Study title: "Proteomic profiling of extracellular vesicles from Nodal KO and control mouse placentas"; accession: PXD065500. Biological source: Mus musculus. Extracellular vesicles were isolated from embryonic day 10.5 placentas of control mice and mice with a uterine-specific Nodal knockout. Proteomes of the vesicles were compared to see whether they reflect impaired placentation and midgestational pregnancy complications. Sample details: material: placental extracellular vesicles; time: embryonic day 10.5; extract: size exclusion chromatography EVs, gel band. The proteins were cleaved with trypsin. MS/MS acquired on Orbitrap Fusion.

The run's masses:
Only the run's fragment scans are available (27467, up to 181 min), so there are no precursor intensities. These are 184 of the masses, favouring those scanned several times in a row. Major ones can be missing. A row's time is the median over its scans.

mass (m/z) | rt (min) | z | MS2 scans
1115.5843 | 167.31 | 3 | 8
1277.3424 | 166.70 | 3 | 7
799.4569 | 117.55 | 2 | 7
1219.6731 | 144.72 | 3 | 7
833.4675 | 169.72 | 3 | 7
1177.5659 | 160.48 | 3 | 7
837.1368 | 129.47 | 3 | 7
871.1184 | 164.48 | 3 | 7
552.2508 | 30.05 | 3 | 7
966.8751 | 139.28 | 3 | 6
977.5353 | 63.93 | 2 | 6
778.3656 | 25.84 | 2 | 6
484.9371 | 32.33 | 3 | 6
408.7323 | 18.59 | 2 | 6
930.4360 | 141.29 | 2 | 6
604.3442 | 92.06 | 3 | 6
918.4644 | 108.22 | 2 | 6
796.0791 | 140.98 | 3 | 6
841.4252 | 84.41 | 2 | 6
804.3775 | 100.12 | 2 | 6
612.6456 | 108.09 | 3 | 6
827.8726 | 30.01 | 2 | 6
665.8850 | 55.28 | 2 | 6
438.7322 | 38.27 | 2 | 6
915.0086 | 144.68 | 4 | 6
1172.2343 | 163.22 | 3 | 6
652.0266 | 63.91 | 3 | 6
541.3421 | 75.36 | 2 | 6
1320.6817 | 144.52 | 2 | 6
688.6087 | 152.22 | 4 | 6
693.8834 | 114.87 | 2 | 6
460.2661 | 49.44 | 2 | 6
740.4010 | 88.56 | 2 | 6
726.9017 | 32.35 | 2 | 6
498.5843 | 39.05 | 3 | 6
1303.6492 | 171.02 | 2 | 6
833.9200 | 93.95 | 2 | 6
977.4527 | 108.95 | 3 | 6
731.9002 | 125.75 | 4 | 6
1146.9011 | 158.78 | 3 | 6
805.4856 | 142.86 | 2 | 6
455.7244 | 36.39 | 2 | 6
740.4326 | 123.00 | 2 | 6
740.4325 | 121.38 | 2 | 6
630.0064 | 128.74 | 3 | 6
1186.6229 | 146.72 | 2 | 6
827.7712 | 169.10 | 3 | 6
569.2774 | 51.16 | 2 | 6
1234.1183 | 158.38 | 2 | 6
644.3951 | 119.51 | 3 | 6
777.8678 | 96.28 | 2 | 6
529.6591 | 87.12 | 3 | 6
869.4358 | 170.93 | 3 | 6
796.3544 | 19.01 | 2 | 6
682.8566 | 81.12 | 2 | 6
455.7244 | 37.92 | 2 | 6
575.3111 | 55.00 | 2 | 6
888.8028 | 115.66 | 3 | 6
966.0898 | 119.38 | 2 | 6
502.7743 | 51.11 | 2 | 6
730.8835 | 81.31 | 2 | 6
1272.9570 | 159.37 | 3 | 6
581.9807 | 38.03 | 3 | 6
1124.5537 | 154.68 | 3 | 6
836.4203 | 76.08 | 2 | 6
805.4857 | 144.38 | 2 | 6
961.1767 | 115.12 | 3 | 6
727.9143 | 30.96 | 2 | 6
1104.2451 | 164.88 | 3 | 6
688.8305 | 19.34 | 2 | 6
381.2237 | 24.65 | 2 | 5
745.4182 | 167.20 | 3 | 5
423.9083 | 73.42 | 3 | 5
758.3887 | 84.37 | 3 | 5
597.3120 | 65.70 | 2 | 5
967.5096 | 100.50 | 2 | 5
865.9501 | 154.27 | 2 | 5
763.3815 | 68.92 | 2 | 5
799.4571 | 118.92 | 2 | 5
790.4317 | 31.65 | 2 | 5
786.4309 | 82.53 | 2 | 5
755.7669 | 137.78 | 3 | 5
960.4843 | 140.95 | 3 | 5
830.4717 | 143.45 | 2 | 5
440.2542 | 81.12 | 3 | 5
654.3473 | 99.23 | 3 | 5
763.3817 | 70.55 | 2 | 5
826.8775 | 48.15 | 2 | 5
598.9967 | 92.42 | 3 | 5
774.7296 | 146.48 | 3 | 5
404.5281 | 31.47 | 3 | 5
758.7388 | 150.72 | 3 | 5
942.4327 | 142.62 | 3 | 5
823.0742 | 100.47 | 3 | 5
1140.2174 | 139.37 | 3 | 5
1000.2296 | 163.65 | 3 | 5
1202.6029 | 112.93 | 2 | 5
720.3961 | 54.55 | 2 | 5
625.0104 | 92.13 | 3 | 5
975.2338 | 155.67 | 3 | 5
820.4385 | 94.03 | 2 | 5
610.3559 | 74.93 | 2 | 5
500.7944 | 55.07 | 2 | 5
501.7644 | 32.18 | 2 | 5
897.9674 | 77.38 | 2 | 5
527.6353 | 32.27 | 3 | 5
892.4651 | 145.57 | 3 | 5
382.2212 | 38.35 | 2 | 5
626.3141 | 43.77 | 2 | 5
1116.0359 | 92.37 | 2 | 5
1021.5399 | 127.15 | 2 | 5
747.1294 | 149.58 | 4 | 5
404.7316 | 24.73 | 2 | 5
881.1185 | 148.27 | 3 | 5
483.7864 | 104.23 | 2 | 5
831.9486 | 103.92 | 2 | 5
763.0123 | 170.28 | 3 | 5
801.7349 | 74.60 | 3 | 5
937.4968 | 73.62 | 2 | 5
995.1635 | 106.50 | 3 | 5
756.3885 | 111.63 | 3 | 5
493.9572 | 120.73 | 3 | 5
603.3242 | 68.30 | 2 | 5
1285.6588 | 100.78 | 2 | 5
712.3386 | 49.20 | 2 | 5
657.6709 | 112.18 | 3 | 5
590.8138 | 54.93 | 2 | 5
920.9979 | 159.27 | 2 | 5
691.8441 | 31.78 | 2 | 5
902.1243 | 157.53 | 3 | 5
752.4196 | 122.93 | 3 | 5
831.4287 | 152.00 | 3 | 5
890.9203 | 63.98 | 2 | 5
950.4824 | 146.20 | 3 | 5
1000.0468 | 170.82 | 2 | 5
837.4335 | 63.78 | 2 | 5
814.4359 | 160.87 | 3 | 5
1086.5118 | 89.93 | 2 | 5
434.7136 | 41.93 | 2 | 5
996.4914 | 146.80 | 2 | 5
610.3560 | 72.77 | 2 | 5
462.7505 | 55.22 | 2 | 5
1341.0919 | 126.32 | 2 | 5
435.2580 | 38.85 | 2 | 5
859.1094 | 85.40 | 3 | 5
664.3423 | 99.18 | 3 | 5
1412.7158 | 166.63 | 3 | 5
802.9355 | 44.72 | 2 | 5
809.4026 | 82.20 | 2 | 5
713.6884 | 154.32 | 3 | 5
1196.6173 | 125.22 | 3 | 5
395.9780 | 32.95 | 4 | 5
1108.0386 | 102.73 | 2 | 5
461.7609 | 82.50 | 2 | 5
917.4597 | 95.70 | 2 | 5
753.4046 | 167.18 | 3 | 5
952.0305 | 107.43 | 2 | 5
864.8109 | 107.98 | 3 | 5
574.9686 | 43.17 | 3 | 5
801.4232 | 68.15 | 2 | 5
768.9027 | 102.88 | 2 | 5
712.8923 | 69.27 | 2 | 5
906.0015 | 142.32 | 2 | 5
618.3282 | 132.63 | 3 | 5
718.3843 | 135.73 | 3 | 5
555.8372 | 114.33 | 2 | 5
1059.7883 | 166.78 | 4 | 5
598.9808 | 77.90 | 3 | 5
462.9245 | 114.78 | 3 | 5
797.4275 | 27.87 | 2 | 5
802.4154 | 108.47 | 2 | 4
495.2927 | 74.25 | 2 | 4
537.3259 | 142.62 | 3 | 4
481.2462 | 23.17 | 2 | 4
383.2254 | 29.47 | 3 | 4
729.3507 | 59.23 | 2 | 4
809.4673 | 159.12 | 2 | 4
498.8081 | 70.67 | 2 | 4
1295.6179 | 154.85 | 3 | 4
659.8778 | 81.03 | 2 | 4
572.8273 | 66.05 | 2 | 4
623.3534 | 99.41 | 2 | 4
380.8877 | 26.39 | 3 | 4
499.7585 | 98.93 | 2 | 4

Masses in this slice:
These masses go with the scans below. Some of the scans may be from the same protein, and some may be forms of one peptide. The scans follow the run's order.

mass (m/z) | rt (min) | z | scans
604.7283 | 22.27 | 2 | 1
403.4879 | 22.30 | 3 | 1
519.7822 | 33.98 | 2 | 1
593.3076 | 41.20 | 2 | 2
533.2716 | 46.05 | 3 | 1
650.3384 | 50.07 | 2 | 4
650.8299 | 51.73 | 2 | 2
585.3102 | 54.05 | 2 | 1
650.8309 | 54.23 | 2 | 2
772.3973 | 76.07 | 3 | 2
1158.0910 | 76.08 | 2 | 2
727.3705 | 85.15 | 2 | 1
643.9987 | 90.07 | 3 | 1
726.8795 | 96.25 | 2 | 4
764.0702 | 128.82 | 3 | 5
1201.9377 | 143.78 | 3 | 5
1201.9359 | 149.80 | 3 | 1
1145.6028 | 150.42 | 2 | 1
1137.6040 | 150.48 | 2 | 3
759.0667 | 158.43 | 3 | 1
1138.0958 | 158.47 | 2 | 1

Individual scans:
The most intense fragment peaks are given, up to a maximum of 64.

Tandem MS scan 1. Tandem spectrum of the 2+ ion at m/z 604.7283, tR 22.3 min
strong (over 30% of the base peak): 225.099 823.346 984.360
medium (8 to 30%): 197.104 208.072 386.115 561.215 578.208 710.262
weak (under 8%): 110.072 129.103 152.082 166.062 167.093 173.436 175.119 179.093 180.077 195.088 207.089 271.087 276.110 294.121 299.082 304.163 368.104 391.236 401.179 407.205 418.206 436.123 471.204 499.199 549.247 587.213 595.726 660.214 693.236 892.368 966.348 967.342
Match: SHC[+58.0055]IC[+58.0055]MNER, probability 90%
Source protein: Alpha-2-macroglobulin-P (A2m, Q6GQT1)
Fragment ions: 175.119 [y1+]; 304.163 [y2+]; 418.206 [y3+]; 549.247 [y4+]; 710.262 [y5+]; 823.346 [y6+]; 984.360 [y7+]; 561.215 [y8++]; 225.099 [b2+]; 386.115 [b3+]; 499.199 [b4+]; 660.214 [b5+]; 401.179 [y3-NH3+]; 693.236 [y5-NH3+]; 966.348 [y7-H2O+]; 967.342 [y7-NH3+]; 207.089 [b2-H2O+]; 368.104 [b3-H2O+]; 197.104 [a2+]; 471.204 [a4+]; 595.726 [precursor-H2O++]; 271.087 [internal HC[+58.0055]-CO]; 299.082 [internal HC[+58.0055]]; 436.123 [internal C[+58.0055]IC[+58.0055]]; 110.072 [Imm-H]

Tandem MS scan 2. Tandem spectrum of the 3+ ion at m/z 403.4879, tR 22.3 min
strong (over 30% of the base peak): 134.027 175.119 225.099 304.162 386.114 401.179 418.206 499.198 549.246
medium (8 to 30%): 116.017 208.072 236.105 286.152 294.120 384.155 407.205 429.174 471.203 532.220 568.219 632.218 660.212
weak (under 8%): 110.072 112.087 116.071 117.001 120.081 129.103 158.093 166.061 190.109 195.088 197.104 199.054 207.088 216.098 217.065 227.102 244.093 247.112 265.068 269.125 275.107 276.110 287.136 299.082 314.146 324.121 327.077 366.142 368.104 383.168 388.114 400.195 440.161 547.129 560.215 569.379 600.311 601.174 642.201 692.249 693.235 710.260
Same neutral mass as scan 1, in a different charge state and at about the same time. The peaks in common include scan 1's b3+, b4+, b5+, y1+, y2+, y3+, y4+ and y5+.
Match: SHC[+58.0055]IC[+58.0055]MNER, probability 90%
Source protein: Alpha-2-macroglobulin-P (A2m, Q6GQT1)
Fragment ions: 175.119 [y1+]; 304.162 [y2+]; 418.206 [y3+]; 549.246 [y4+]; 710.260 [y5+]; 225.099 [b2+]; 386.114 [b3+]; 499.198 [b4+]; 660.212 [b5+]; 158.093 [y1-NH3+]; 286.152 [y2-H2O+]; 287.136 [y2-NH3+]; 400.195 [y3-H2O+]; 401.179 [y3-NH3+]; 532.220 [y4-NH3+]; 692.249 [y5-H2O+]; 693.235 [y5-NH3+]; 207.088 [b2-H2O+]; 368.104 [b3-H2O+]; 642.201 [b5-H2O+]; 197.104 [a2+]; 471.203 [a4+]; 632.218 [a5+]; 216.098 [internal NE-CO]; 244.093 [internal NE]; 247.112 [internal C[+58.0055]I-CO]; 275.107 [internal C[+58.0055]I]; 299.082 [internal HC[+58.0055]]; 110.072 [Imm-H]; 112.087 [Imm-R-NH3]

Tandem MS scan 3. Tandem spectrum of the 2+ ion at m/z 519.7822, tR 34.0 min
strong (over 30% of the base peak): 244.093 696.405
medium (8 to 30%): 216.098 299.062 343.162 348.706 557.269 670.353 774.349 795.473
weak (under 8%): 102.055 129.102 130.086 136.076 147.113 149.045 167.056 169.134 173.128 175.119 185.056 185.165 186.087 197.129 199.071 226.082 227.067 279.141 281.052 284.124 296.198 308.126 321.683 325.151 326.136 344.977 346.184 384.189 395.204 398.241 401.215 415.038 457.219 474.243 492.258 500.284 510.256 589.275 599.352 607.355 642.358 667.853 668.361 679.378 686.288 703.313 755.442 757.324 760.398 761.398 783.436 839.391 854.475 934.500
Match: NEVPVVPER, probability 99%
Source protein: Alpha-2-macroglobulin-P (A2m, Q6GQT1)
Fragment ions: 175.119 [y1+]; 401.215 [y3+]; 500.284 [y4+]; 599.352 [y5+]; 696.405 [y6+]; 348.706 [y6++]; 795.473 [y7+]; 398.241 [y7++]; 244.093 [b2+]; 343.162 [b3+]; 384.189 [y3-NH3+]; 679.378 [y6-NH3+]; 226.082 [b2-H2O+]; 227.067 [b2-NH3+]; 325.151 [b3-H2O+]; 326.136 [b3-NH3+]; 216.098 [a2+]; 169.134 [internal VP-CO]; 197.129 [internal VP]; 296.198 [internal VPV]; 102.055 [Imm-E]

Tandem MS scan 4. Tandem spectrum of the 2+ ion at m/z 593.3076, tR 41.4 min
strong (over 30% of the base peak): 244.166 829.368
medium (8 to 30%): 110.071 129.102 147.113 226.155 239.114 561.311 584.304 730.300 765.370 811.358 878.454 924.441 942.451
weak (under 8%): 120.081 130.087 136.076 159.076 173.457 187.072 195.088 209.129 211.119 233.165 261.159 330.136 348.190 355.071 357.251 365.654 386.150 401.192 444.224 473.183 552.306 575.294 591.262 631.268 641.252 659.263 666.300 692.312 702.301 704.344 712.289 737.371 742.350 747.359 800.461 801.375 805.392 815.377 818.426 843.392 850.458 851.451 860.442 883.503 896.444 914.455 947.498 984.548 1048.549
Match: HTM(+15.99)SWAVIPK, probability 99%
Source protein: Alpha-2-macroglobulin-P (A2m, Q6GQT1)
Fragment ions: 147.113 [y1+]; 244.166 [y2+]; 357.251 [y3+]; 947.498 [y8+]; 1048.549 [y9+]; 239.114 [b2+]; 386.150 [b3+]; 473.183 [b4+]; 659.263 [b5+]; 330.136 [b5++]; 730.300 [b6+]; 365.654 [b6++]; 829.368 [b7+]; 942.451 [b8+]; 129.102 [y1-H2O+]; 130.087 [y1-NH3+]; 226.155 [y2-H2O+]; 883.503 [y8-CH4SO+]; 984.548 [y9-CH4SO+]; 641.252 [b5-H2O+]; 666.300 [b6-CH4SO+]; 712.289 [b6-H2O+]; 765.370 [b7-CH4SO+]; 811.358 [b7-H2O+]; 878.454 [b8-CH4SO+]; 924.441 [b8-H2O+]; 211.119 [a2+]; 631.268 [a5+]; 702.301 [a6+]; 801.375 [a7+]; 914.455 [a8+]; 561.311 [precursor-CH4SO++]; 584.304 [precursor-H2O++]; 444.224 [internal SWAV]; 110.071 [Imm-H]

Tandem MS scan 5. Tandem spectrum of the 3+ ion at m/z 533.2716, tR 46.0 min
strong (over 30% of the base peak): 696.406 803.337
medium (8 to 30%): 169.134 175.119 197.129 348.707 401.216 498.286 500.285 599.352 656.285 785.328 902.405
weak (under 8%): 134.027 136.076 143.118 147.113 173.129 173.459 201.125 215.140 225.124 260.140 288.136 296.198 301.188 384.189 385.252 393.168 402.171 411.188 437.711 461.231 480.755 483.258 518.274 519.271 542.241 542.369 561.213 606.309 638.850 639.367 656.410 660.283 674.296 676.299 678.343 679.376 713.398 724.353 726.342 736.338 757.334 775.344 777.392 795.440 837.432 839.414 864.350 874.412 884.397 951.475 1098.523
Against scan 3, this peptide measures about 559.24 Da heavier. Recurring here: that scan's y1+, y3+, y4+, y5+, y6+ and y6++. Moved by the same mass: scan 3's b2+ to 803.337 (b6+ here), b3+ to 902.405 (b7+ here).
Match: ELC[+58.0055]RNEVPVVPER, probability 90%
Source protein: Alpha-2-macroglobulin-P (A2m, Q6GQT1)
Fragment ions: 175.119 [y1+]; 401.216 [y3+]; 500.285 [y4+]; 599.352 [y5+]; 696.406 [y6+]; 348.707 [y6++]; 678.343 [y11++]; 674.296 [b5+]; 803.337 [b6+]; 402.171 [b6++]; 902.405 [b7+]; 1098.523 [b9+]; 384.189 [y3-NH3+]; 483.258 [y4-NH3+]; 679.376 [y6-NH3+]; 225.124 [b2-H2O+]; 542.241 [b4-H2O+]; 656.285 [b5-H2O+]; 785.328 [b6-H2O+]; 393.168 [b6-H2O++]; 884.397 [b7-H2O+]; 215.140 [a2+]; 775.344 [a6+]; 874.412 [a7+]; 169.134 [internal VP-CO]; 197.129 [internal VP]; 296.198 [internal VPV]; 561.213 [internal C[+58.0055]RNE]

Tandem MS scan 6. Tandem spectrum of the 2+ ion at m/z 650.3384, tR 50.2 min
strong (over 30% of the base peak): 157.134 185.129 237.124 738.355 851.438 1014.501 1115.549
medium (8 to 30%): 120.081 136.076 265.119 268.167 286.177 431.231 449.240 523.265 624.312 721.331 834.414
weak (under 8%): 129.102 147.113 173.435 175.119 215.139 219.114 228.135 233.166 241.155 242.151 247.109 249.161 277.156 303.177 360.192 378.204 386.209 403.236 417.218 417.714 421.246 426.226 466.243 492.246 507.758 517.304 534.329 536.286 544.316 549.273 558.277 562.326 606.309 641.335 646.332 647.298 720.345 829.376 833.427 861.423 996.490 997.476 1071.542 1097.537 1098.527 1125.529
Match: AITYLNTGYQR, probability 99%
Source protein: Alpha-2-macroglobulin-P (A2m, Q6GQT1)
Fragment ions: 175.119 [y1+]; 303.177 [y2+]; 466.243 [y3+]; 523.265 [y4+]; 624.312 [y5+]; 738.355 [y6+]; 851.438 [y7+]; 426.226 [y7++]; 1014.501 [y8+]; 507.758 [y8++]; 1115.549 [y9+]; 558.277 [y9++]; 185.129 [b2+]; 286.177 [b3+]; 449.240 [b4+]; 562.326 [b5+]; 606.309 [y5-H2O+]; 720.345 [y6-H2O+]; 721.331 [y6-NH3+]; 833.427 [y7-H2O+]; 417.218 [y7-H2O++]; 417.714 [y7-NH3++]; 996.490 [y8-H2O+]; 1097.537 [y9-H2O+]; 1098.527 [y9-NH3+]; 549.273 [y9-H2O++]; 268.167 [b3-H2O+]; 431.231 [b4-H2O+]; 544.316 [b5-H2O+]; 157.134 [a2+]; 421.246 [a4+]; 534.329 [a5+]; 641.335 [precursor-H2O++]; 215.139 [internal IT]; 228.135 [internal LN]; 237.124 [internal TY-CO]; 247.109 [internal TY-H2O]; 249.161 [internal YL-CO]; 265.119 [internal TY]; 277.156 [internal YL]; 360.192 [internal ITY-H2O]; 378.204 [internal ITY]; 386.209 [internal LNTG]; 492.246 [internal TYLN]; 136.076 [Imm-Y]

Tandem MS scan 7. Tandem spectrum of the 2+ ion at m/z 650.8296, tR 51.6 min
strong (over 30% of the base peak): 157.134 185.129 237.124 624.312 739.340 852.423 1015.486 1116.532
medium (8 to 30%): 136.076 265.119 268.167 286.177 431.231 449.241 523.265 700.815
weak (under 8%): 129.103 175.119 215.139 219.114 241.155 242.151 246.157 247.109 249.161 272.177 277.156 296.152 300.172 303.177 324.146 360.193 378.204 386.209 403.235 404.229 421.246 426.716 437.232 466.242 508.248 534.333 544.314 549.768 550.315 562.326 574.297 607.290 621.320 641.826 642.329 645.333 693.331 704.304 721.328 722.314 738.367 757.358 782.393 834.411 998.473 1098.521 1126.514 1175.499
Against scan 6, this peptide measures about 0.98 Da heavier. Shared peaks include that scan's b3+, b4+, b5+, y1+, y2+, y3+, y4+ and y5+. Shifted by that mass, divided by the ion's charge: scan 6's y6+ to 739.340, y7+ to 852.423, y7++ to 426.716, y8+ to 1015.486, y8++ to 508.248.
Match: AITYLN(+0.98)TGYQR, probability 99%
Source protein: Alpha-2-macroglobulin-P (A2m, Q6GQT1)
Fragment ions: 175.119 [y1+]; 303.177 [y2+]; 466.242 [y3+]; 523.265 [y4+]; 624.312 [y5+]; 739.340 [y6+]; 852.423 [y7+]; 426.716 [y7++]; 1015.486 [y8+]; 508.248 [y8++]; 1116.532 [y9+]; 185.129 [b2+]; 286.177 [b3+]; 449.241 [b4+]; 562.326 [b5+]; 998.473 [b9+]; 607.290 [y5-NH3+]; 721.328 [y6-H2O+]; 722.314 [y6-NH3+]; 834.411 [y7-H2O+]; 1098.521 [y9-H2O+]; 549.768 [y9-H2O++]; 268.167 [b3-H2O+]; 431.231 [b4-H2O+]; 544.314 [b5-H2O+]; 157.134 [a2+]; 421.246 [a4+]; 534.333 [a5+]; 641.826 [precursor-H2O++]; 215.139 [internal IT]; 237.124 [internal TY-CO]; 247.109 [internal TY-H2O]; 249.161 [internal YL-CO]; 265.119 [internal TY]; 277.156 [internal YL]; 360.193 [internal ITY-H2O]; 378.204 [internal ITY]; 136.076 [Imm-Y]

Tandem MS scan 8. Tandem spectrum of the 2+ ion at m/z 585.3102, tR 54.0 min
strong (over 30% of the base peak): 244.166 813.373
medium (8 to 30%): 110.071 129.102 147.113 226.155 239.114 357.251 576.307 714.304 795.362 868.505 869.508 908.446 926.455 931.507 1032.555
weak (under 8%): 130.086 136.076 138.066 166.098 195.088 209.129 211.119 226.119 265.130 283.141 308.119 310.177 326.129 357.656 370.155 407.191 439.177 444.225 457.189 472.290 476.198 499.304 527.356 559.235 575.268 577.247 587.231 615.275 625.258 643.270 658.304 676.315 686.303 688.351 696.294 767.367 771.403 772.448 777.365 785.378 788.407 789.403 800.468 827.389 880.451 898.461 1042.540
Against scan 4, the neutral mass is about 15.99 Da lighter. The peaks in common include that scan's b2+, y1+, y2+ and y3+. Shifted by that mass, divided by the ion's charge: that scan's b3+ to 370.155, b4+ to 457.189, b5+ to 643.270, b6+ to 714.304, b6++ to 357.656.
Match: HTMSWAVIPK, probability 99%
Source protein: Alpha-2-macroglobulin-P (A2m, Q6GQT1)
Fragment ions: 147.113 [y1+]; 244.166 [y2+]; 357.251 [y3+]; 527.356 [y5+]; 800.468 [y7+]; 931.507 [y8+]; 1032.555 [y9+]; 239.114 [b2+]; 370.155 [b3+]; 457.189 [b4+]; 643.270 [b5+]; 714.304 [b6+]; 357.656 [b6++]; 813.373 [b7+]; 407.191 [b7++]; 926.455 [b8+]; 129.102 [y1-H2O+]; 130.086 [y1-NH3+]; 226.155 [y2-H2O+]; 439.177 [b4-H2O+]; 625.258 [b5-H2O+]; 696.294 [b6-H2O+]; 795.362 [b7-H2O+]; 908.446 [b8-H2O+]; 211.119 [a2+]; 615.275 [a5+]; 686.303 [a6+]; 785.378 [a7+]; 898.461 [a8+]; 576.307 [precursor-H2O++]; 444.225 [internal SWAV]; 476.198 [internal MSWA]; 110.071 [Imm-H]

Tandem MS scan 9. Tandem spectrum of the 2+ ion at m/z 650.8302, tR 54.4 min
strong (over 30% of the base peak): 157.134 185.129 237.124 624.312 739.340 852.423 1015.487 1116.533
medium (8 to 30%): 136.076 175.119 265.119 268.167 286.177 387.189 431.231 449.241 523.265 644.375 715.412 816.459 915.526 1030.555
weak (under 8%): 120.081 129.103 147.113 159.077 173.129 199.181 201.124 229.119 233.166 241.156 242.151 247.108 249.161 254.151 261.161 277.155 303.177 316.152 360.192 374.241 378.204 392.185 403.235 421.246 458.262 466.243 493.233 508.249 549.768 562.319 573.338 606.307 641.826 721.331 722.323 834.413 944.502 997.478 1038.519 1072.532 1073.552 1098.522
The same precursor as scan 7, but 3 min later. The peaks in common include that scan's y3+, y4+, y5+, y6+, y7+, y8+, y8++ and y9+.
Match: AITYLN(+0.98)TGYQR, probability 99%
Source protein: Alpha-2-macroglobulin-P (A2m, Q6GQT1)
Fragment ions: 175.119 [y1+]; 303.177 [y2+]; 466.243 [y3+]; 523.265 [y4+]; 624.312 [y5+]; 739.340 [y6+]; 852.423 [y7+]; 1015.487 [y8+]; 508.249 [y8++]; 1116.533 [y9+]; 185.129 [b2+]; 286.177 [b3+]; 449.241 [b4+]; 606.307 [y5-H2O+]; 721.331 [y6-H2O+]; 834.413 [y7-H2O+]; 997.478 [y8-H2O+]; 1098.522 [y9-H2O+]; 549.768 [y9-H2O++]; 268.167 [b3-H2O+]; 431.231 [b4-H2O+]; 157.134 [a2+]; 421.246 [a4+]; 641.826 [precursor-H2O++]; 159.077 [internal TG]; 201.124 [internal LN(+0.98)-CO]; 229.119 [internal LN(+0.98)]; 237.124 [internal TY-CO]; 247.108 [internal TY-H2O]; 249.161 [internal YL-CO]; 265.119 [internal TY]; 277.155 [internal YL]; 360.192 [internal ITY-H2O]; 378.204 [internal ITY]; 387.189 [internal LN(+0.98)TG]; 392.185 [internal YLN(+0.98)]; 493.233 [internal TYLN(+0.98)]; 136.076 [Imm-Y]

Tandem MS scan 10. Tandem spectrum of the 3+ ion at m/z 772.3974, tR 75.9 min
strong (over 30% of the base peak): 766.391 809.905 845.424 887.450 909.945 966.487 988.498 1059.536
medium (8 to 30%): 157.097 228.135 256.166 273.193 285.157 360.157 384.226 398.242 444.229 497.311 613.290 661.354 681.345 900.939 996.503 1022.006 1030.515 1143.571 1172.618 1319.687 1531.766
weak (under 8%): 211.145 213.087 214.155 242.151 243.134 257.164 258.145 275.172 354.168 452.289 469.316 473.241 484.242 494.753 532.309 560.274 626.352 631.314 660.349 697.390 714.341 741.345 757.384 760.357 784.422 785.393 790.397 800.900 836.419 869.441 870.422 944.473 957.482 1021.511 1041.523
Match: VGVQLEASPDFLATPEEKEQK, probability 99%
Source protein: Alpha-2-macroglobulin-P (A2m, Q6GQT1)
Fragment ions: 275.172 [y2+]; 532.309 [y4+]; 661.354 [y5+]; 790.397 [y6+]; 887.450 [y7+]; 444.229 [y7++]; 988.498 [y8+]; 494.753 [y8++]; 1059.536 [y9+]; 1172.618 [y10+]; 1319.687 [y11+]; 660.349 [y11++]; 1531.766 [y13+]; 766.391 [y13++]; 809.905 [y14++]; 845.424 [y15++]; 909.945 [y16++]; 966.487 [y17++]; 1030.515 [y18++]; 157.097 [b2+]; 256.166 [b3+]; 384.226 [b4+]; 497.311 [b5+]; 626.352 [b6+]; 697.390 [b7+]; 784.422 [b8+]; 996.503 [b10+]; 1143.571 [b11+]; 257.164 [y2-H2O+]; 258.145 [y2-NH3+]; 869.441 [y7-H2O+]; 870.422 [y7-NH3+]; 1041.523 [y9-H2O+]; 757.384 [y13-H2O++]; 800.900 [y14-H2O++]; 836.419 [y15-H2O++]; 900.939 [y16-H2O++]; 957.482 [y17-H2O++]; 1021.511 [y18-H2O++]; 1022.006 [y18-NH3++]; 469.316 [a5+]; 213.087 [internal PD]; 214.155 [internal QL-CO]; 228.135 [internal VQ]; 242.151 [internal QL]; 243.134 [internal LE]; 285.157 [internal GVQ]; 360.157 [internal PDF]; 398.242 [internal GVQL]; 473.241 [internal PDFL]; 484.242 [internal PEEK]; 613.290 [internal PEEKE]; 741.345 [internal PEEKEQ]

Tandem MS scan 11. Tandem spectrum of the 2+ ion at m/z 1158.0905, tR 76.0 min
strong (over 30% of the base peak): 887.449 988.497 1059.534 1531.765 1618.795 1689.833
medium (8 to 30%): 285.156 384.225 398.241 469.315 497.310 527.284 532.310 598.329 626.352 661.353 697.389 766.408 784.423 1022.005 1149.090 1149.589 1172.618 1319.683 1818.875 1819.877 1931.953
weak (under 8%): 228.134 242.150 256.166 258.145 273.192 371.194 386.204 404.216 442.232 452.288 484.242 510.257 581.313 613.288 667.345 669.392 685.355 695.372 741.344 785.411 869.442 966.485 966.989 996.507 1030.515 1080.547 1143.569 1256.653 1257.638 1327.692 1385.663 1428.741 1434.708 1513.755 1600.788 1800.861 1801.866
Same neutral mass as scan 10, at another charge and at about the same time. Shared peaks include that scan's y7+, y8+, y9+, y10+, y11+, y13+, y17++ and y18++.
Match: VGVQLEASPDFLATPEEKEQK, probability 99%
Source protein: Alpha-2-macroglobulin-P (A2m, Q6GQT1)
Fragment ions: 404.216 [y3+]; 532.310 [y4+]; 661.353 [y5+]; 887.449 [y7+]; 988.497 [y8+]; 1059.534 [y9+]; 1172.618 [y10+]; 1319.683 [y11+]; 1434.708 [y12+]; 1531.765 [y13+]; 1618.795 [y14+]; 1689.833 [y15+]; 1818.875 [y16+]; 1931.953 [y17+]; 966.485 [y17++]; 1030.515 [y18++]; 256.166 [b3+]; 384.225 [b4+]; 497.310 [b5+]; 626.352 [b6+]; 697.389 [b7+]; 784.423 [b8+]; 996.507 [b10+]; 1143.569 [b11+]; 1256.653 [b12+]; 1327.692 [b13+]; 1428.741 [b14+]; 258.145 [y2-NH3+]; 386.204 [y3-H2O+]; 869.442 [y7-H2O+]; 1513.755 [y13-H2O+]; 1600.788 [y14-H2O+]; 1800.861 [y16-H2O+]; 1801.866 [y16-NH3+]; 1022.005 [y18-NH3++]; 469.315 [a5+]; 669.392 [a7+]; 1149.090 [precursor-H2O++]; 1149.589 [precursor-NH3++]; 228.134 [internal VQ]; 242.150 [internal QL]; 285.156 [internal GVQ]; 371.194 [internal QLE]; 398.241 [internal GVQL]; 442.232 [internal QLEA]; 484.242 [internal PEEK]; 613.288 [internal PEEKE]; 741.344 [internal PEEKEQ]; 966.989 [y17++ iso1]; 1257.638 [b12+ iso1]; 1819.877 [y16+ iso1]

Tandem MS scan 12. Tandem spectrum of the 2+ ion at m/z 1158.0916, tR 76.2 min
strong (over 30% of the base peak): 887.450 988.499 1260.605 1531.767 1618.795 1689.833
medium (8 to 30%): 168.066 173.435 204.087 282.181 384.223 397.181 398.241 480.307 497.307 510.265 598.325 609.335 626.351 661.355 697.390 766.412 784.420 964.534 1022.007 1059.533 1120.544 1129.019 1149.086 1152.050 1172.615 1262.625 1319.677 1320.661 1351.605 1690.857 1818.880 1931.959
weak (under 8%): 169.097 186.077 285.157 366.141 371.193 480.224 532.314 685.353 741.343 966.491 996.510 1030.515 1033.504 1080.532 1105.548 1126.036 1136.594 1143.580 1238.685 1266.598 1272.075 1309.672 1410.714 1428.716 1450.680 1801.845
The same neutral mass as scan 10, in a different charge state and at about the same time. Recurring here: scan 10's y7+, y8+, y9+, y10+, y11+, y13+, y17++ and y18++.
Match: VGVQLEASPDFLATPEEKEQK, probability 99%
Source protein: Alpha-2-macroglobulin-P (A2m, Q6GQT1)
Fragment ions: 532.314 [y4+]; 661.355 [y5+]; 887.450 [y7+]; 988.499 [y8+]; 1059.533 [y9+]; 1172.615 [y10+]; 1319.677 [y11+]; 1531.767 [y13+]; 1618.795 [y14+]; 1689.833 [y15+]; 1818.880 [y16+]; 1931.959 [y17+]; 966.491 [y17++]; 1030.515 [y18++]; 384.223 [b4+]; 497.307 [b5+]; 626.351 [b6+]; 697.390 [b7+]; 784.420 [b8+]; 996.510 [b10+]; 1143.580 [b11+]; 1428.716 [b14+]; 1801.845 [y16-NH3+]; 1022.007 [y18-NH3++]; 609.335 [b6-NH3+]; 1309.672 [b13-H2O+]; 1410.714 [b14-H2O+]; 1149.086 [precursor-H2O++]; 285.157 [internal GVQ]; 371.193 [internal QLE]; 398.241 [internal GVQL]; 741.343 [internal PEEKEQ]; 1320.661 [y11+ iso1]; 1690.857 [y15+ iso1]

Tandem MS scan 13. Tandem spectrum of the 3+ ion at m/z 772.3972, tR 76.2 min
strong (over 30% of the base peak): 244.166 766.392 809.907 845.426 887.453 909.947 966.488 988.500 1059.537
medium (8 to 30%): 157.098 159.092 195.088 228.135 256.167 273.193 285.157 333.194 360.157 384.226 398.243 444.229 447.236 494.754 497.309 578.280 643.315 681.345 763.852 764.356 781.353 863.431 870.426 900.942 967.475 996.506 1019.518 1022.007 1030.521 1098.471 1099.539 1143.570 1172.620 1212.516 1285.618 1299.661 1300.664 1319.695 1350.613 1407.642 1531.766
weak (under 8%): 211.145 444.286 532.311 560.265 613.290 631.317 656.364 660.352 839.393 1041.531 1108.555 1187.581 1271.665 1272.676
The same precursor as scan 10 and at about the same time. Shared peaks include scan 10's y11++, y13+, y13++, y14++, y15++, y16++, y17++ and y18++.
Match: VGVQLEASPDFLATPEEKEQK, probability 99%
Source protein: Alpha-2-macroglobulin-P (A2m, Q6GQT1)
Fragment ions: 532.311 [y4+]; 887.453 [y7+]; 444.229 [y7++]; 988.500 [y8+]; 494.754 [y8++]; 1059.537 [y9+]; 1172.620 [y10+]; 1319.695 [y11+]; 660.352 [y11++]; 1531.766 [y13+]; 766.392 [y13++]; 809.907 [y14++]; 845.426 [y15++]; 909.947 [y16++]; 966.488 [y17++]; 1030.521 [y18++]; 1108.555 [y20++]; 157.098 [b2+]; 256.167 [b3+]; 384.226 [b4+]; 497.309 [b5+]; 996.506 [b10+]; 1143.570 [b11+]; 870.426 [y7-NH3+]; 1041.531 [y9-H2O+]; 900.942 [y16-H2O++]; 1022.007 [y18-NH3++]; 228.135 [internal VQ]; 285.157 [internal GVQ]; 360.157 [internal PDF]; 398.243 [internal GVQL]; 613.290 [internal PEEKE]

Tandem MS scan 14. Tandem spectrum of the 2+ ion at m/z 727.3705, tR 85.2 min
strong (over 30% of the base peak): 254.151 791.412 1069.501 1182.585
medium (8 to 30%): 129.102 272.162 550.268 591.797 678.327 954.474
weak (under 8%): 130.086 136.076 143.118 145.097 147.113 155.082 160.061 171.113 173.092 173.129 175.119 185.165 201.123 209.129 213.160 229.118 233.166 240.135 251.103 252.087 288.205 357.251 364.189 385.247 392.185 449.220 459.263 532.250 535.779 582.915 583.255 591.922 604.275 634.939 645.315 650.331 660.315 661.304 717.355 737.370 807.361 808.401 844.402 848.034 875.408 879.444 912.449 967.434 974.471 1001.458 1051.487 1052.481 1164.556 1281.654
Match: unidentified

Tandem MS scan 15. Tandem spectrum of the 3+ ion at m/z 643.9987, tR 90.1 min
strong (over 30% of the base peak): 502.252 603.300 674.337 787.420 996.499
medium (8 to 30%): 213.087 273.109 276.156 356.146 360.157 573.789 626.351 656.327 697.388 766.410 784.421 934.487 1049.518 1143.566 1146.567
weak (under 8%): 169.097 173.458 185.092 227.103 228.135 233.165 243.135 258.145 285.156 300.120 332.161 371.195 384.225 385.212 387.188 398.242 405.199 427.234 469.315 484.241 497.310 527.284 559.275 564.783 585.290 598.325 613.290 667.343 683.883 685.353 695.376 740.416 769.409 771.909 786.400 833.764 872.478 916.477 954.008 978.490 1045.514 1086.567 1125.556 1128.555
Relative to scan 11, the neutral mass is about 385.19 Da lighter. Shared peaks include that scan's b4+, b5+, b6+, b7+, b8+, b10+ and b11+. Moved by the same mass: scan 11's y5+ to 276.156 (y2+ here), y7+ to 502.252 (y4+ here), y8+ to 603.300 (y5+ here), y9+ to 674.337 (y6+ here), y10+ to 787.420 (y7+ here).
Match: VGVQLEASPDFLATPEEK, probability 99%
Source protein: Alpha-2-macroglobulin-P (A2m, Q6GQT1)
Fragment ions: 276.156 [y2+]; 405.199 [y3+]; 502.252 [y4+]; 603.300 [y5+]; 674.337 [y6+]; 787.420 [y7+]; 934.487 [y8+]; 1049.518 [y9+]; 1146.567 [y10+]; 573.789 [y10++]; 384.225 [b4+]; 497.310 [b5+]; 626.351 [b6+]; 697.388 [b7+]; 784.421 [b8+]; 996.499 [b10+]; 1143.566 [b11+]; 258.145 [y2-H2O+]; 387.188 [y3-H2O+]; 484.241 [y4-H2O+]; 585.290 [y5-H2O+]; 656.327 [y6-H2O+]; 769.409 [y7-H2O+]; 385.212 [y7-H2O++]; 916.477 [y8-H2O+]; 1128.555 [y10-H2O+]; 564.783 [y10-H2O++]; 766.410 [b8-H2O+]; 978.490 [b10-H2O+]; 1125.556 [b11-H2O+]; 469.315 [a5+]; 185.092 [internal SP]; 213.087 [internal PD]; 227.103 [internal PE]; 228.135 [internal VQ]; 243.135 [internal LE]; 285.156 [internal GVQ]; 300.120 [internal SPD]; 356.146 [internal PEE]; 360.157 [internal PDF]; 371.195 [internal QLE]; 398.242 [internal GVQL]

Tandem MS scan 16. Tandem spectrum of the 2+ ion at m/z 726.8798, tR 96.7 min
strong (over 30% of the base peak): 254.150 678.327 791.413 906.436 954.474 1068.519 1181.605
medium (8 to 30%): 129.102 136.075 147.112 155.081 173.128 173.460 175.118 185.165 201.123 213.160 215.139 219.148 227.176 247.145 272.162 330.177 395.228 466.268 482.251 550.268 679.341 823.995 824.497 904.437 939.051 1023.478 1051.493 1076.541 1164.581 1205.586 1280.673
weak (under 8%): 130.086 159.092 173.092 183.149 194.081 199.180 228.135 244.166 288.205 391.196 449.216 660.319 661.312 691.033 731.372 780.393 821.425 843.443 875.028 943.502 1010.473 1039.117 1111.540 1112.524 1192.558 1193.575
Match: ATVLNYLQTC[+58.0055]IR, probability 90%
Source protein: Alpha-2-macroglobulin-P (A2m, Q6GQT1)
Fragment ions: 175.118 [y1+]; 288.205 [y2+]; 449.216 [y3+]; 550.268 [y4+]; 678.327 [y5+]; 791.413 [y6+]; 954.474 [y7+]; 1068.519 [y8+]; 1181.605 [y9+]; 1280.673 [y10+]; 173.092 [b2+]; 272.162 [b3+]; 660.319 [y5-H2O+]; 1051.493 [y8-NH3+]; 1164.581 [y9-NH3+]; 155.081 [b2-H2O+]; 254.150 [b3-H2O+]; 244.166 [a3+]; 173.128 [internal TV-CO]; 185.165 [internal VL-CO]; 201.123 [internal TV]; 213.160 [internal VL]; 228.135 [internal LN]; 391.196 [internal LNY]; 136.075 [Imm-Y]; 679.341 [y5+ iso1]

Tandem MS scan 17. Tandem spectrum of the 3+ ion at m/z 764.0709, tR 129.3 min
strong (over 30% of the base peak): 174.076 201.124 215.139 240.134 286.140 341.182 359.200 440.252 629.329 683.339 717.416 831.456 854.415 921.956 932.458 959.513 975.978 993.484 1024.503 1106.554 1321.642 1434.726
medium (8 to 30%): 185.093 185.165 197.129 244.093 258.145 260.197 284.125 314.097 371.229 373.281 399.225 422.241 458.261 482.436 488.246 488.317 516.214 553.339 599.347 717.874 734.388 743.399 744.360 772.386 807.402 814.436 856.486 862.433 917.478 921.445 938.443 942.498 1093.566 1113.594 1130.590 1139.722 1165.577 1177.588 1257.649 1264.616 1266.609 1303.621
Match: ASVTVLGDILGSAM(+15.99)QNTQDLLK, probability 99%
Source protein: Alpha-2-macroglobulin-P (A2m, Q6GQT1)
Fragment ions: 260.197 [y2+]; 373.281 [y3+]; 717.416 [y6+]; 831.456 [y7+]; 959.513 [y8+]; 1106.554 [y9+]; 1177.588 [y10+]; 1264.616 [y11+]; 1321.642 [y12+]; 1434.726 [y13+]; 717.874 [y13++]; 258.145 [b3+]; 458.261 [b5+]; 743.399 [b8+]; 856.486 [b9+]; 599.347 [y5-NH3+]; 814.436 [y7-NH3+]; 942.498 [y8-NH3+]; 1113.594 [y10-CH4SO+]; 1257.649 [y12-CH4SO+]; 1303.621 [y12-H2O+]; 240.134 [b3-H2O+]; 341.182 [b4-H2O+]; 440.252 [b5-H2O+]; 553.339 [b6-H2O+]; 201.124 [internal VT]; 244.093 [internal QD]; 286.140 [internal LGD]; 371.229 [internal TVLG]; 399.225 [internal LGDI]

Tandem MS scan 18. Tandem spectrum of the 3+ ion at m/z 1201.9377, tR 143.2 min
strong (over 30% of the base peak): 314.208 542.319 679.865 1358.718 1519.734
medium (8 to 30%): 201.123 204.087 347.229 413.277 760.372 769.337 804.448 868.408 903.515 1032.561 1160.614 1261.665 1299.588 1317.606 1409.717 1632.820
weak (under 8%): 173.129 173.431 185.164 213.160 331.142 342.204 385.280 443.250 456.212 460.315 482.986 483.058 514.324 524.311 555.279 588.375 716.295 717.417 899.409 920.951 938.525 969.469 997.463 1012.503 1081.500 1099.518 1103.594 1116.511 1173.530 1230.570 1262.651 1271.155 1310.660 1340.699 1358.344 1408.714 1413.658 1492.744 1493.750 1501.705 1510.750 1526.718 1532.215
Match: SLLVEPEGLENEVTFNSLLC[+58.0055]PTGAEVSEQISLK, probability 90%
Source protein: Alpha-2-macroglobulin-P (A2m, Q6GQT1)
Fragment ions: 347.229 [y3+]; 460.315 [y4+]; 588.375 [y5+]; 717.417 [y6+]; 804.448 [y7+]; 903.515 [y8+]; 1032.561 [y9+]; 1103.594 [y10+]; 1160.614 [y11+]; 1261.665 [y12+]; 1358.718 [y13+]; 679.865 [y13++]; 1519.734 [y14+]; 760.372 [y14++]; 1632.820 [y15+]; 201.123 [b2+]; 314.208 [b3+]; 413.277 [b4+]; 542.319 [b5+]; 938.525 [b9+]; 1310.660 [b12+]; 1409.717 [b13+]; 1510.750 [b14+]; 1340.699 [y13-H2O+]; 524.311 [b5-H2O+]; 1492.744 [b14-H2O+]; 1493.750 [b14-NH3+]; 173.129 [a2+]; 385.280 [a4+]; 514.324 [a5+]; 185.164 [internal LV-CO]; 213.160 [internal LV]; 342.204 [internal LVE]; 456.212 [internal PTGAE]; 555.279 [internal PTGAEV]; 1262.651 [y12+ iso1]

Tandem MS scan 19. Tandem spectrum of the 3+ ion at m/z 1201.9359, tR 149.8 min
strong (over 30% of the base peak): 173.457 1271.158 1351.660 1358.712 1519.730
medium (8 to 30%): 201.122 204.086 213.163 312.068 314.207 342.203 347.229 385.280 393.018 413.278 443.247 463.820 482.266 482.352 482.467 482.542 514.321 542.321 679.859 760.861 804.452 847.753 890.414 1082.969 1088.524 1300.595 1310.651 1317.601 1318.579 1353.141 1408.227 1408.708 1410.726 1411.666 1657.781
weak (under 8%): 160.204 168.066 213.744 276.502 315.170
Same precursor as scan 18, but 7 min later. Recurring here: that scan's b4+, b5+, b12+, y3+, y7+, y13+, y13++ and y14+.
Match: SLLVEPEGLENEVTFNSLLC[+58.0055]PTGAEVSEQISLK, probability 90%
Source protein: Alpha-2-macroglobulin-P (A2m, Q6GQT1)
Fragment ions: 347.229 [y3+]; 804.452 [y7+]; 1358.712 [y13+]; 679.859 [y13++]; 1519.730 [y14+]; 201.122 [b2+]; 314.207 [b3+]; 413.278 [b4+]; 542.321 [b5+]; 1310.651 [b12+]; 443.247 [y8-H2O++]; 385.280 [a4+]; 514.321 [a5+]; 315.170 [internal NSL]; 342.203 [internal LVE]

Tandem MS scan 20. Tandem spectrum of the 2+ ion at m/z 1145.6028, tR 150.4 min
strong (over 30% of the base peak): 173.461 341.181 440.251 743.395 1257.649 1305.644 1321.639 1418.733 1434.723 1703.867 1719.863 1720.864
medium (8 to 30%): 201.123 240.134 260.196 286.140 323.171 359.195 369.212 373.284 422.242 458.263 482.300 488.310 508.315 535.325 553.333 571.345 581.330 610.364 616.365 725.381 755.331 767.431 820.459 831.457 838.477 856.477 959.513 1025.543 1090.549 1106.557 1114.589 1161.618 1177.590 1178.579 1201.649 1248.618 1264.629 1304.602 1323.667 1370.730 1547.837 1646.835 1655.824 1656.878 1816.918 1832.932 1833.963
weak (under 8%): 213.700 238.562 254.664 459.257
The same neutral mass as scan 17, at another charge, but 21 min later. Recurring here: that scan's y3+, y7+, y8+, y9+, y10+, y11+, y12+ and y13+.
Match: ASVTVLGDILGSAM(+15.99)QNTQDLLK, probability 99%
Source protein: Alpha-2-macroglobulin-P (A2m, Q6GQT1)
Fragment ions: 260.196 [y2+]; 373.284 [y3+]; 488.310 [y4+]; 616.365 [y5+]; 831.457 [y7+]; 959.513 [y8+]; 1106.557 [y9+]; 1177.590 [y10+]; 1264.629 [y11+]; 1321.639 [y12+]; 1434.723 [y13+]; 1547.837 [y14+]; 1719.863 [y16+]; 1832.932 [y17+]; 359.195 [b4+]; 458.263 [b5+]; 571.345 [b6+]; 743.395 [b8+]; 856.477 [b9+]; 1257.649 [y12-CH4SO+]; 1304.602 [y12-NH3+]; 1370.730 [y13-CH4SO+]; 240.134 [b3-H2O+]; 341.181 [b4-H2O+]; 440.251 [b5-H2O+]; 553.333 [b6-H2O+]; 610.364 [b7-H2O+]; 725.381 [b8-H2O+]; 838.477 [b9-H2O+]; 201.123 [internal VT]; 286.140 [internal LGD]; 1178.579 [y10+ iso1]; 1720.864 [y16+ iso1]; 1833.963 [y17+ iso1]

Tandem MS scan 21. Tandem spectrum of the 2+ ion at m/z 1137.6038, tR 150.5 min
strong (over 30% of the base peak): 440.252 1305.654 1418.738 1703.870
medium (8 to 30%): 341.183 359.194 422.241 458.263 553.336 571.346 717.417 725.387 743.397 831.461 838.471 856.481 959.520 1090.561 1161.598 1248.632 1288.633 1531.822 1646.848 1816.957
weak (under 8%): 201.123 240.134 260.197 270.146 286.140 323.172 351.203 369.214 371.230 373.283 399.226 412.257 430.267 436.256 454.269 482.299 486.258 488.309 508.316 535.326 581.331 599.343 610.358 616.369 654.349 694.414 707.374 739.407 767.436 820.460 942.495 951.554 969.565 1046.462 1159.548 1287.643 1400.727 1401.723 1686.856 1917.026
Compared with scan 17, the neutral mass is about 16.00 Da lighter. Shared peaks include that scan's b5+, b8+, b9+, y2+, y3+, y6+, y7+ and y8+. Shifted by that mass: scan 17's y9+ to 1090.561, y10+ to 1161.598, y11+ to 1248.632, y12+ to 1305.654, y13+ to 1418.738.
Match: ASVTVLGDILGSAMQNTQDLLK, probability 99%
Source protein: Alpha-2-macroglobulin-P (A2m, Q6GQT1)
Fragment ions: 260.197 [y2+]; 373.283 [y3+]; 488.309 [y4+]; 616.369 [y5+]; 717.417 [y6+]; 831.461 [y7+]; 959.520 [y8+]; 1090.561 [y9+]; 1161.598 [y10+]; 1248.632 [y11+]; 1305.654 [y12+]; 1418.738 [y13+]; 1531.822 [y14+]; 1646.848 [y15+]; 1703.870 [y16+]; 1816.957 [y17+]; 359.194 [b4+]; 458.263 [b5+]; 571.346 [b6+]; 743.397 [b8+]; 856.481 [b9+]; 969.565 [b10+]; 599.343 [y5-NH3+]; 942.495 [y8-NH3+]; 1287.643 [y12-H2O+]; 1288.633 [y12-NH3+]; 1400.727 [y13-H2O+]; 1401.723 [y13-NH3+]; 1686.856 [y16-NH3+]; 240.134 [b3-H2O+]; 341.183 [b4-H2O+]; 440.252 [b5-H2O+]; 553.336 [b6-H2O+]; 610.358 [b7-H2O+]; 725.387 [b8-H2O+]; 838.471 [b9-H2O+]; 951.554 [b10-H2O+]; 430.267 [a5+]; 201.123 [internal VT]; 286.140 [internal LGD]; 371.230 [internal TVLG]; 399.226 [internal LGDI]

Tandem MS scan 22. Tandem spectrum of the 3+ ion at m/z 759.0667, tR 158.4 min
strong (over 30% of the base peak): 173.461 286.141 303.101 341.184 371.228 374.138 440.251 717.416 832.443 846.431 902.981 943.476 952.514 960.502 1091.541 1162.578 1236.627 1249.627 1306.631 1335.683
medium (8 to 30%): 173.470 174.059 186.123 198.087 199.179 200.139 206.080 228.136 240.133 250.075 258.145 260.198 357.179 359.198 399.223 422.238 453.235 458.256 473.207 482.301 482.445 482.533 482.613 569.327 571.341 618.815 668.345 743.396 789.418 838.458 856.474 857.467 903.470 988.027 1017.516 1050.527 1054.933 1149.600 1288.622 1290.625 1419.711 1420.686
Compared with scan 21, this peptide measures about 0.99 Da heavier. Recurring here: scan 21's b4+, b5+, b6+, b8+, b9+, y2+ and y6+. Shifted by that mass: scan 21's y7+ to 832.443, y8+ to 960.502, y9+ to 1091.541, y10+ to 1162.578, y12+ to 1306.631.
Match: ASVTVLGDILGSAMQN(+0.98)TQDLLK, probability 98%
Source protein: Alpha-2-macroglobulin-P (A2m, Q6GQT1)
Fragment ions: 260.198 [y2+]; 717.416 [y6+]; 832.443 [y7+]; 960.502 [y8+]; 1091.541 [y9+]; 1162.578 [y10+]; 1306.631 [y12+]; 1419.711 [y13+]; 258.145 [b3+]; 359.198 [b4+]; 458.256 [b5+]; 571.341 [b6+]; 743.396 [b8+]; 856.474 [b9+]; 943.476 [y8-NH3+]; 1288.622 [y12-H2O+]; 240.133 [b3-H2O+]; 341.184 [b4-H2O+]; 440.251 [b5-H2O+]; 838.458 [b9-H2O+]; 286.141 [internal LGD]; 357.179 [internal QDL]; 371.228 [internal TVLG]; 399.223 [internal LGDI]; 473.207 [internal QN(+0.98)TQ]

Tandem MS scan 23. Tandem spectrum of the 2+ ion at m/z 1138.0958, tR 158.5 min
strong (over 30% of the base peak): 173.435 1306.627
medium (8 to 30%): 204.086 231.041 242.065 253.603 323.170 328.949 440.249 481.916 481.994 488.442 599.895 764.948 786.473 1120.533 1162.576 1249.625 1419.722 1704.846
Match: ASVTVLGDILGSAMQN(+0.98)TQDLLK, probability 35%; alternatively ASVTVLGDILGSAMQNTQ(+0.98)DLLK, probability 10%; alternatively ASVTVLGDILGSAMQ(+0.98)NTQDLLK, probability 10%; alternatively other, probability 45%
Same sequence; the site is what is uncertain.
Source protein: Alpha-2-macroglobulin-P (A2m, Q6GQT1), if the peptide is right
Fragment ions (top candidate): 1162.576 [y10+]; 1249.625 [y11+]; 1306.627 [y12+]; 1419.722 [y13+]; 1704.846 [y16+]; 440.249 [b5-H2O+]

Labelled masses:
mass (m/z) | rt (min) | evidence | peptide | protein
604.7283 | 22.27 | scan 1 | SHC[+58.0055]IC[+58.0055]MNER | A2m
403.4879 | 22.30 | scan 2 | SHC[+58.0055]IC[+58.0055]MNER | A2m
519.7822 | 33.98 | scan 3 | NEVPVVPER | A2m
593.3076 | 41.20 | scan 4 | HTM(+15.99)SWAVIPK | A2m
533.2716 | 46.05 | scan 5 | ELC[+58.0055]RNEVPVVPER | A2m
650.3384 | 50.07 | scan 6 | AITYLNTGYQR | A2m
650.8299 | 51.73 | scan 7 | AITYLN(+0.98)TGYQR | A2m
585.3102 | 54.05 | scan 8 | HTMSWAVIPK | A2m
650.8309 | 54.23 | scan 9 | AITYLN(+0.98)TGYQR | A2m
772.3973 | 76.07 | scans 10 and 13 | VGVQLEASPDFLATPEEKEQK | A2m
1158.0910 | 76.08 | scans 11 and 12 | VGVQLEASPDFLATPEEKEQK | A2m
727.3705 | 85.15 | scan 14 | unlabelled | -
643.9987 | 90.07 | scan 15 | VGVQLEASPDFLATPEEK | A2m
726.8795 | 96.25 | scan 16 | ATVLNYLQTC[+58.0055]IR | A2m
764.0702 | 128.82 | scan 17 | ASVTVLGDILGSAM(+15.99)QNTQDLLK | A2m
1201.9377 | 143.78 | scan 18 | SLLVEPEGLENEVTFNSLLC[+58.0055]PTGAEVSEQISLK | A2m
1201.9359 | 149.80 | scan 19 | SLLVEPEGLENEVTFNSLLC[+58.0055]PTGAEVSEQISLK | A2m
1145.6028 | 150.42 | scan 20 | ASVTVLGDILGSAM(+15.99)QNTQDLLK | A2m
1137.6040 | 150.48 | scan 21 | ASVTVLGDILGSAMQNTQDLLK | A2m
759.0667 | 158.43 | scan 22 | ASVTVLGDILGSAMQN(+0.98)TQDLLK | A2m
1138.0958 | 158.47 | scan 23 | ASVTVLGDILGSAMQN(+0.98)TQDLLK (only a guess) | A2m, if the peptide is right

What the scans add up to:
- Scans 1, 2, 3, 4, 5, 6, 7, 8, 9, 10, 11, 12, 13, 15, 16, 17, 18, 19, 20, 21 and 22: 10 peptides of Alpha-2-macroglobulin-P (A2m, Q6GQT1). These scans cover residues 812-863, 881-893, 902-934, 946-967 and 1004-1014 of its 1474 residues. Scan 23 may belong here too.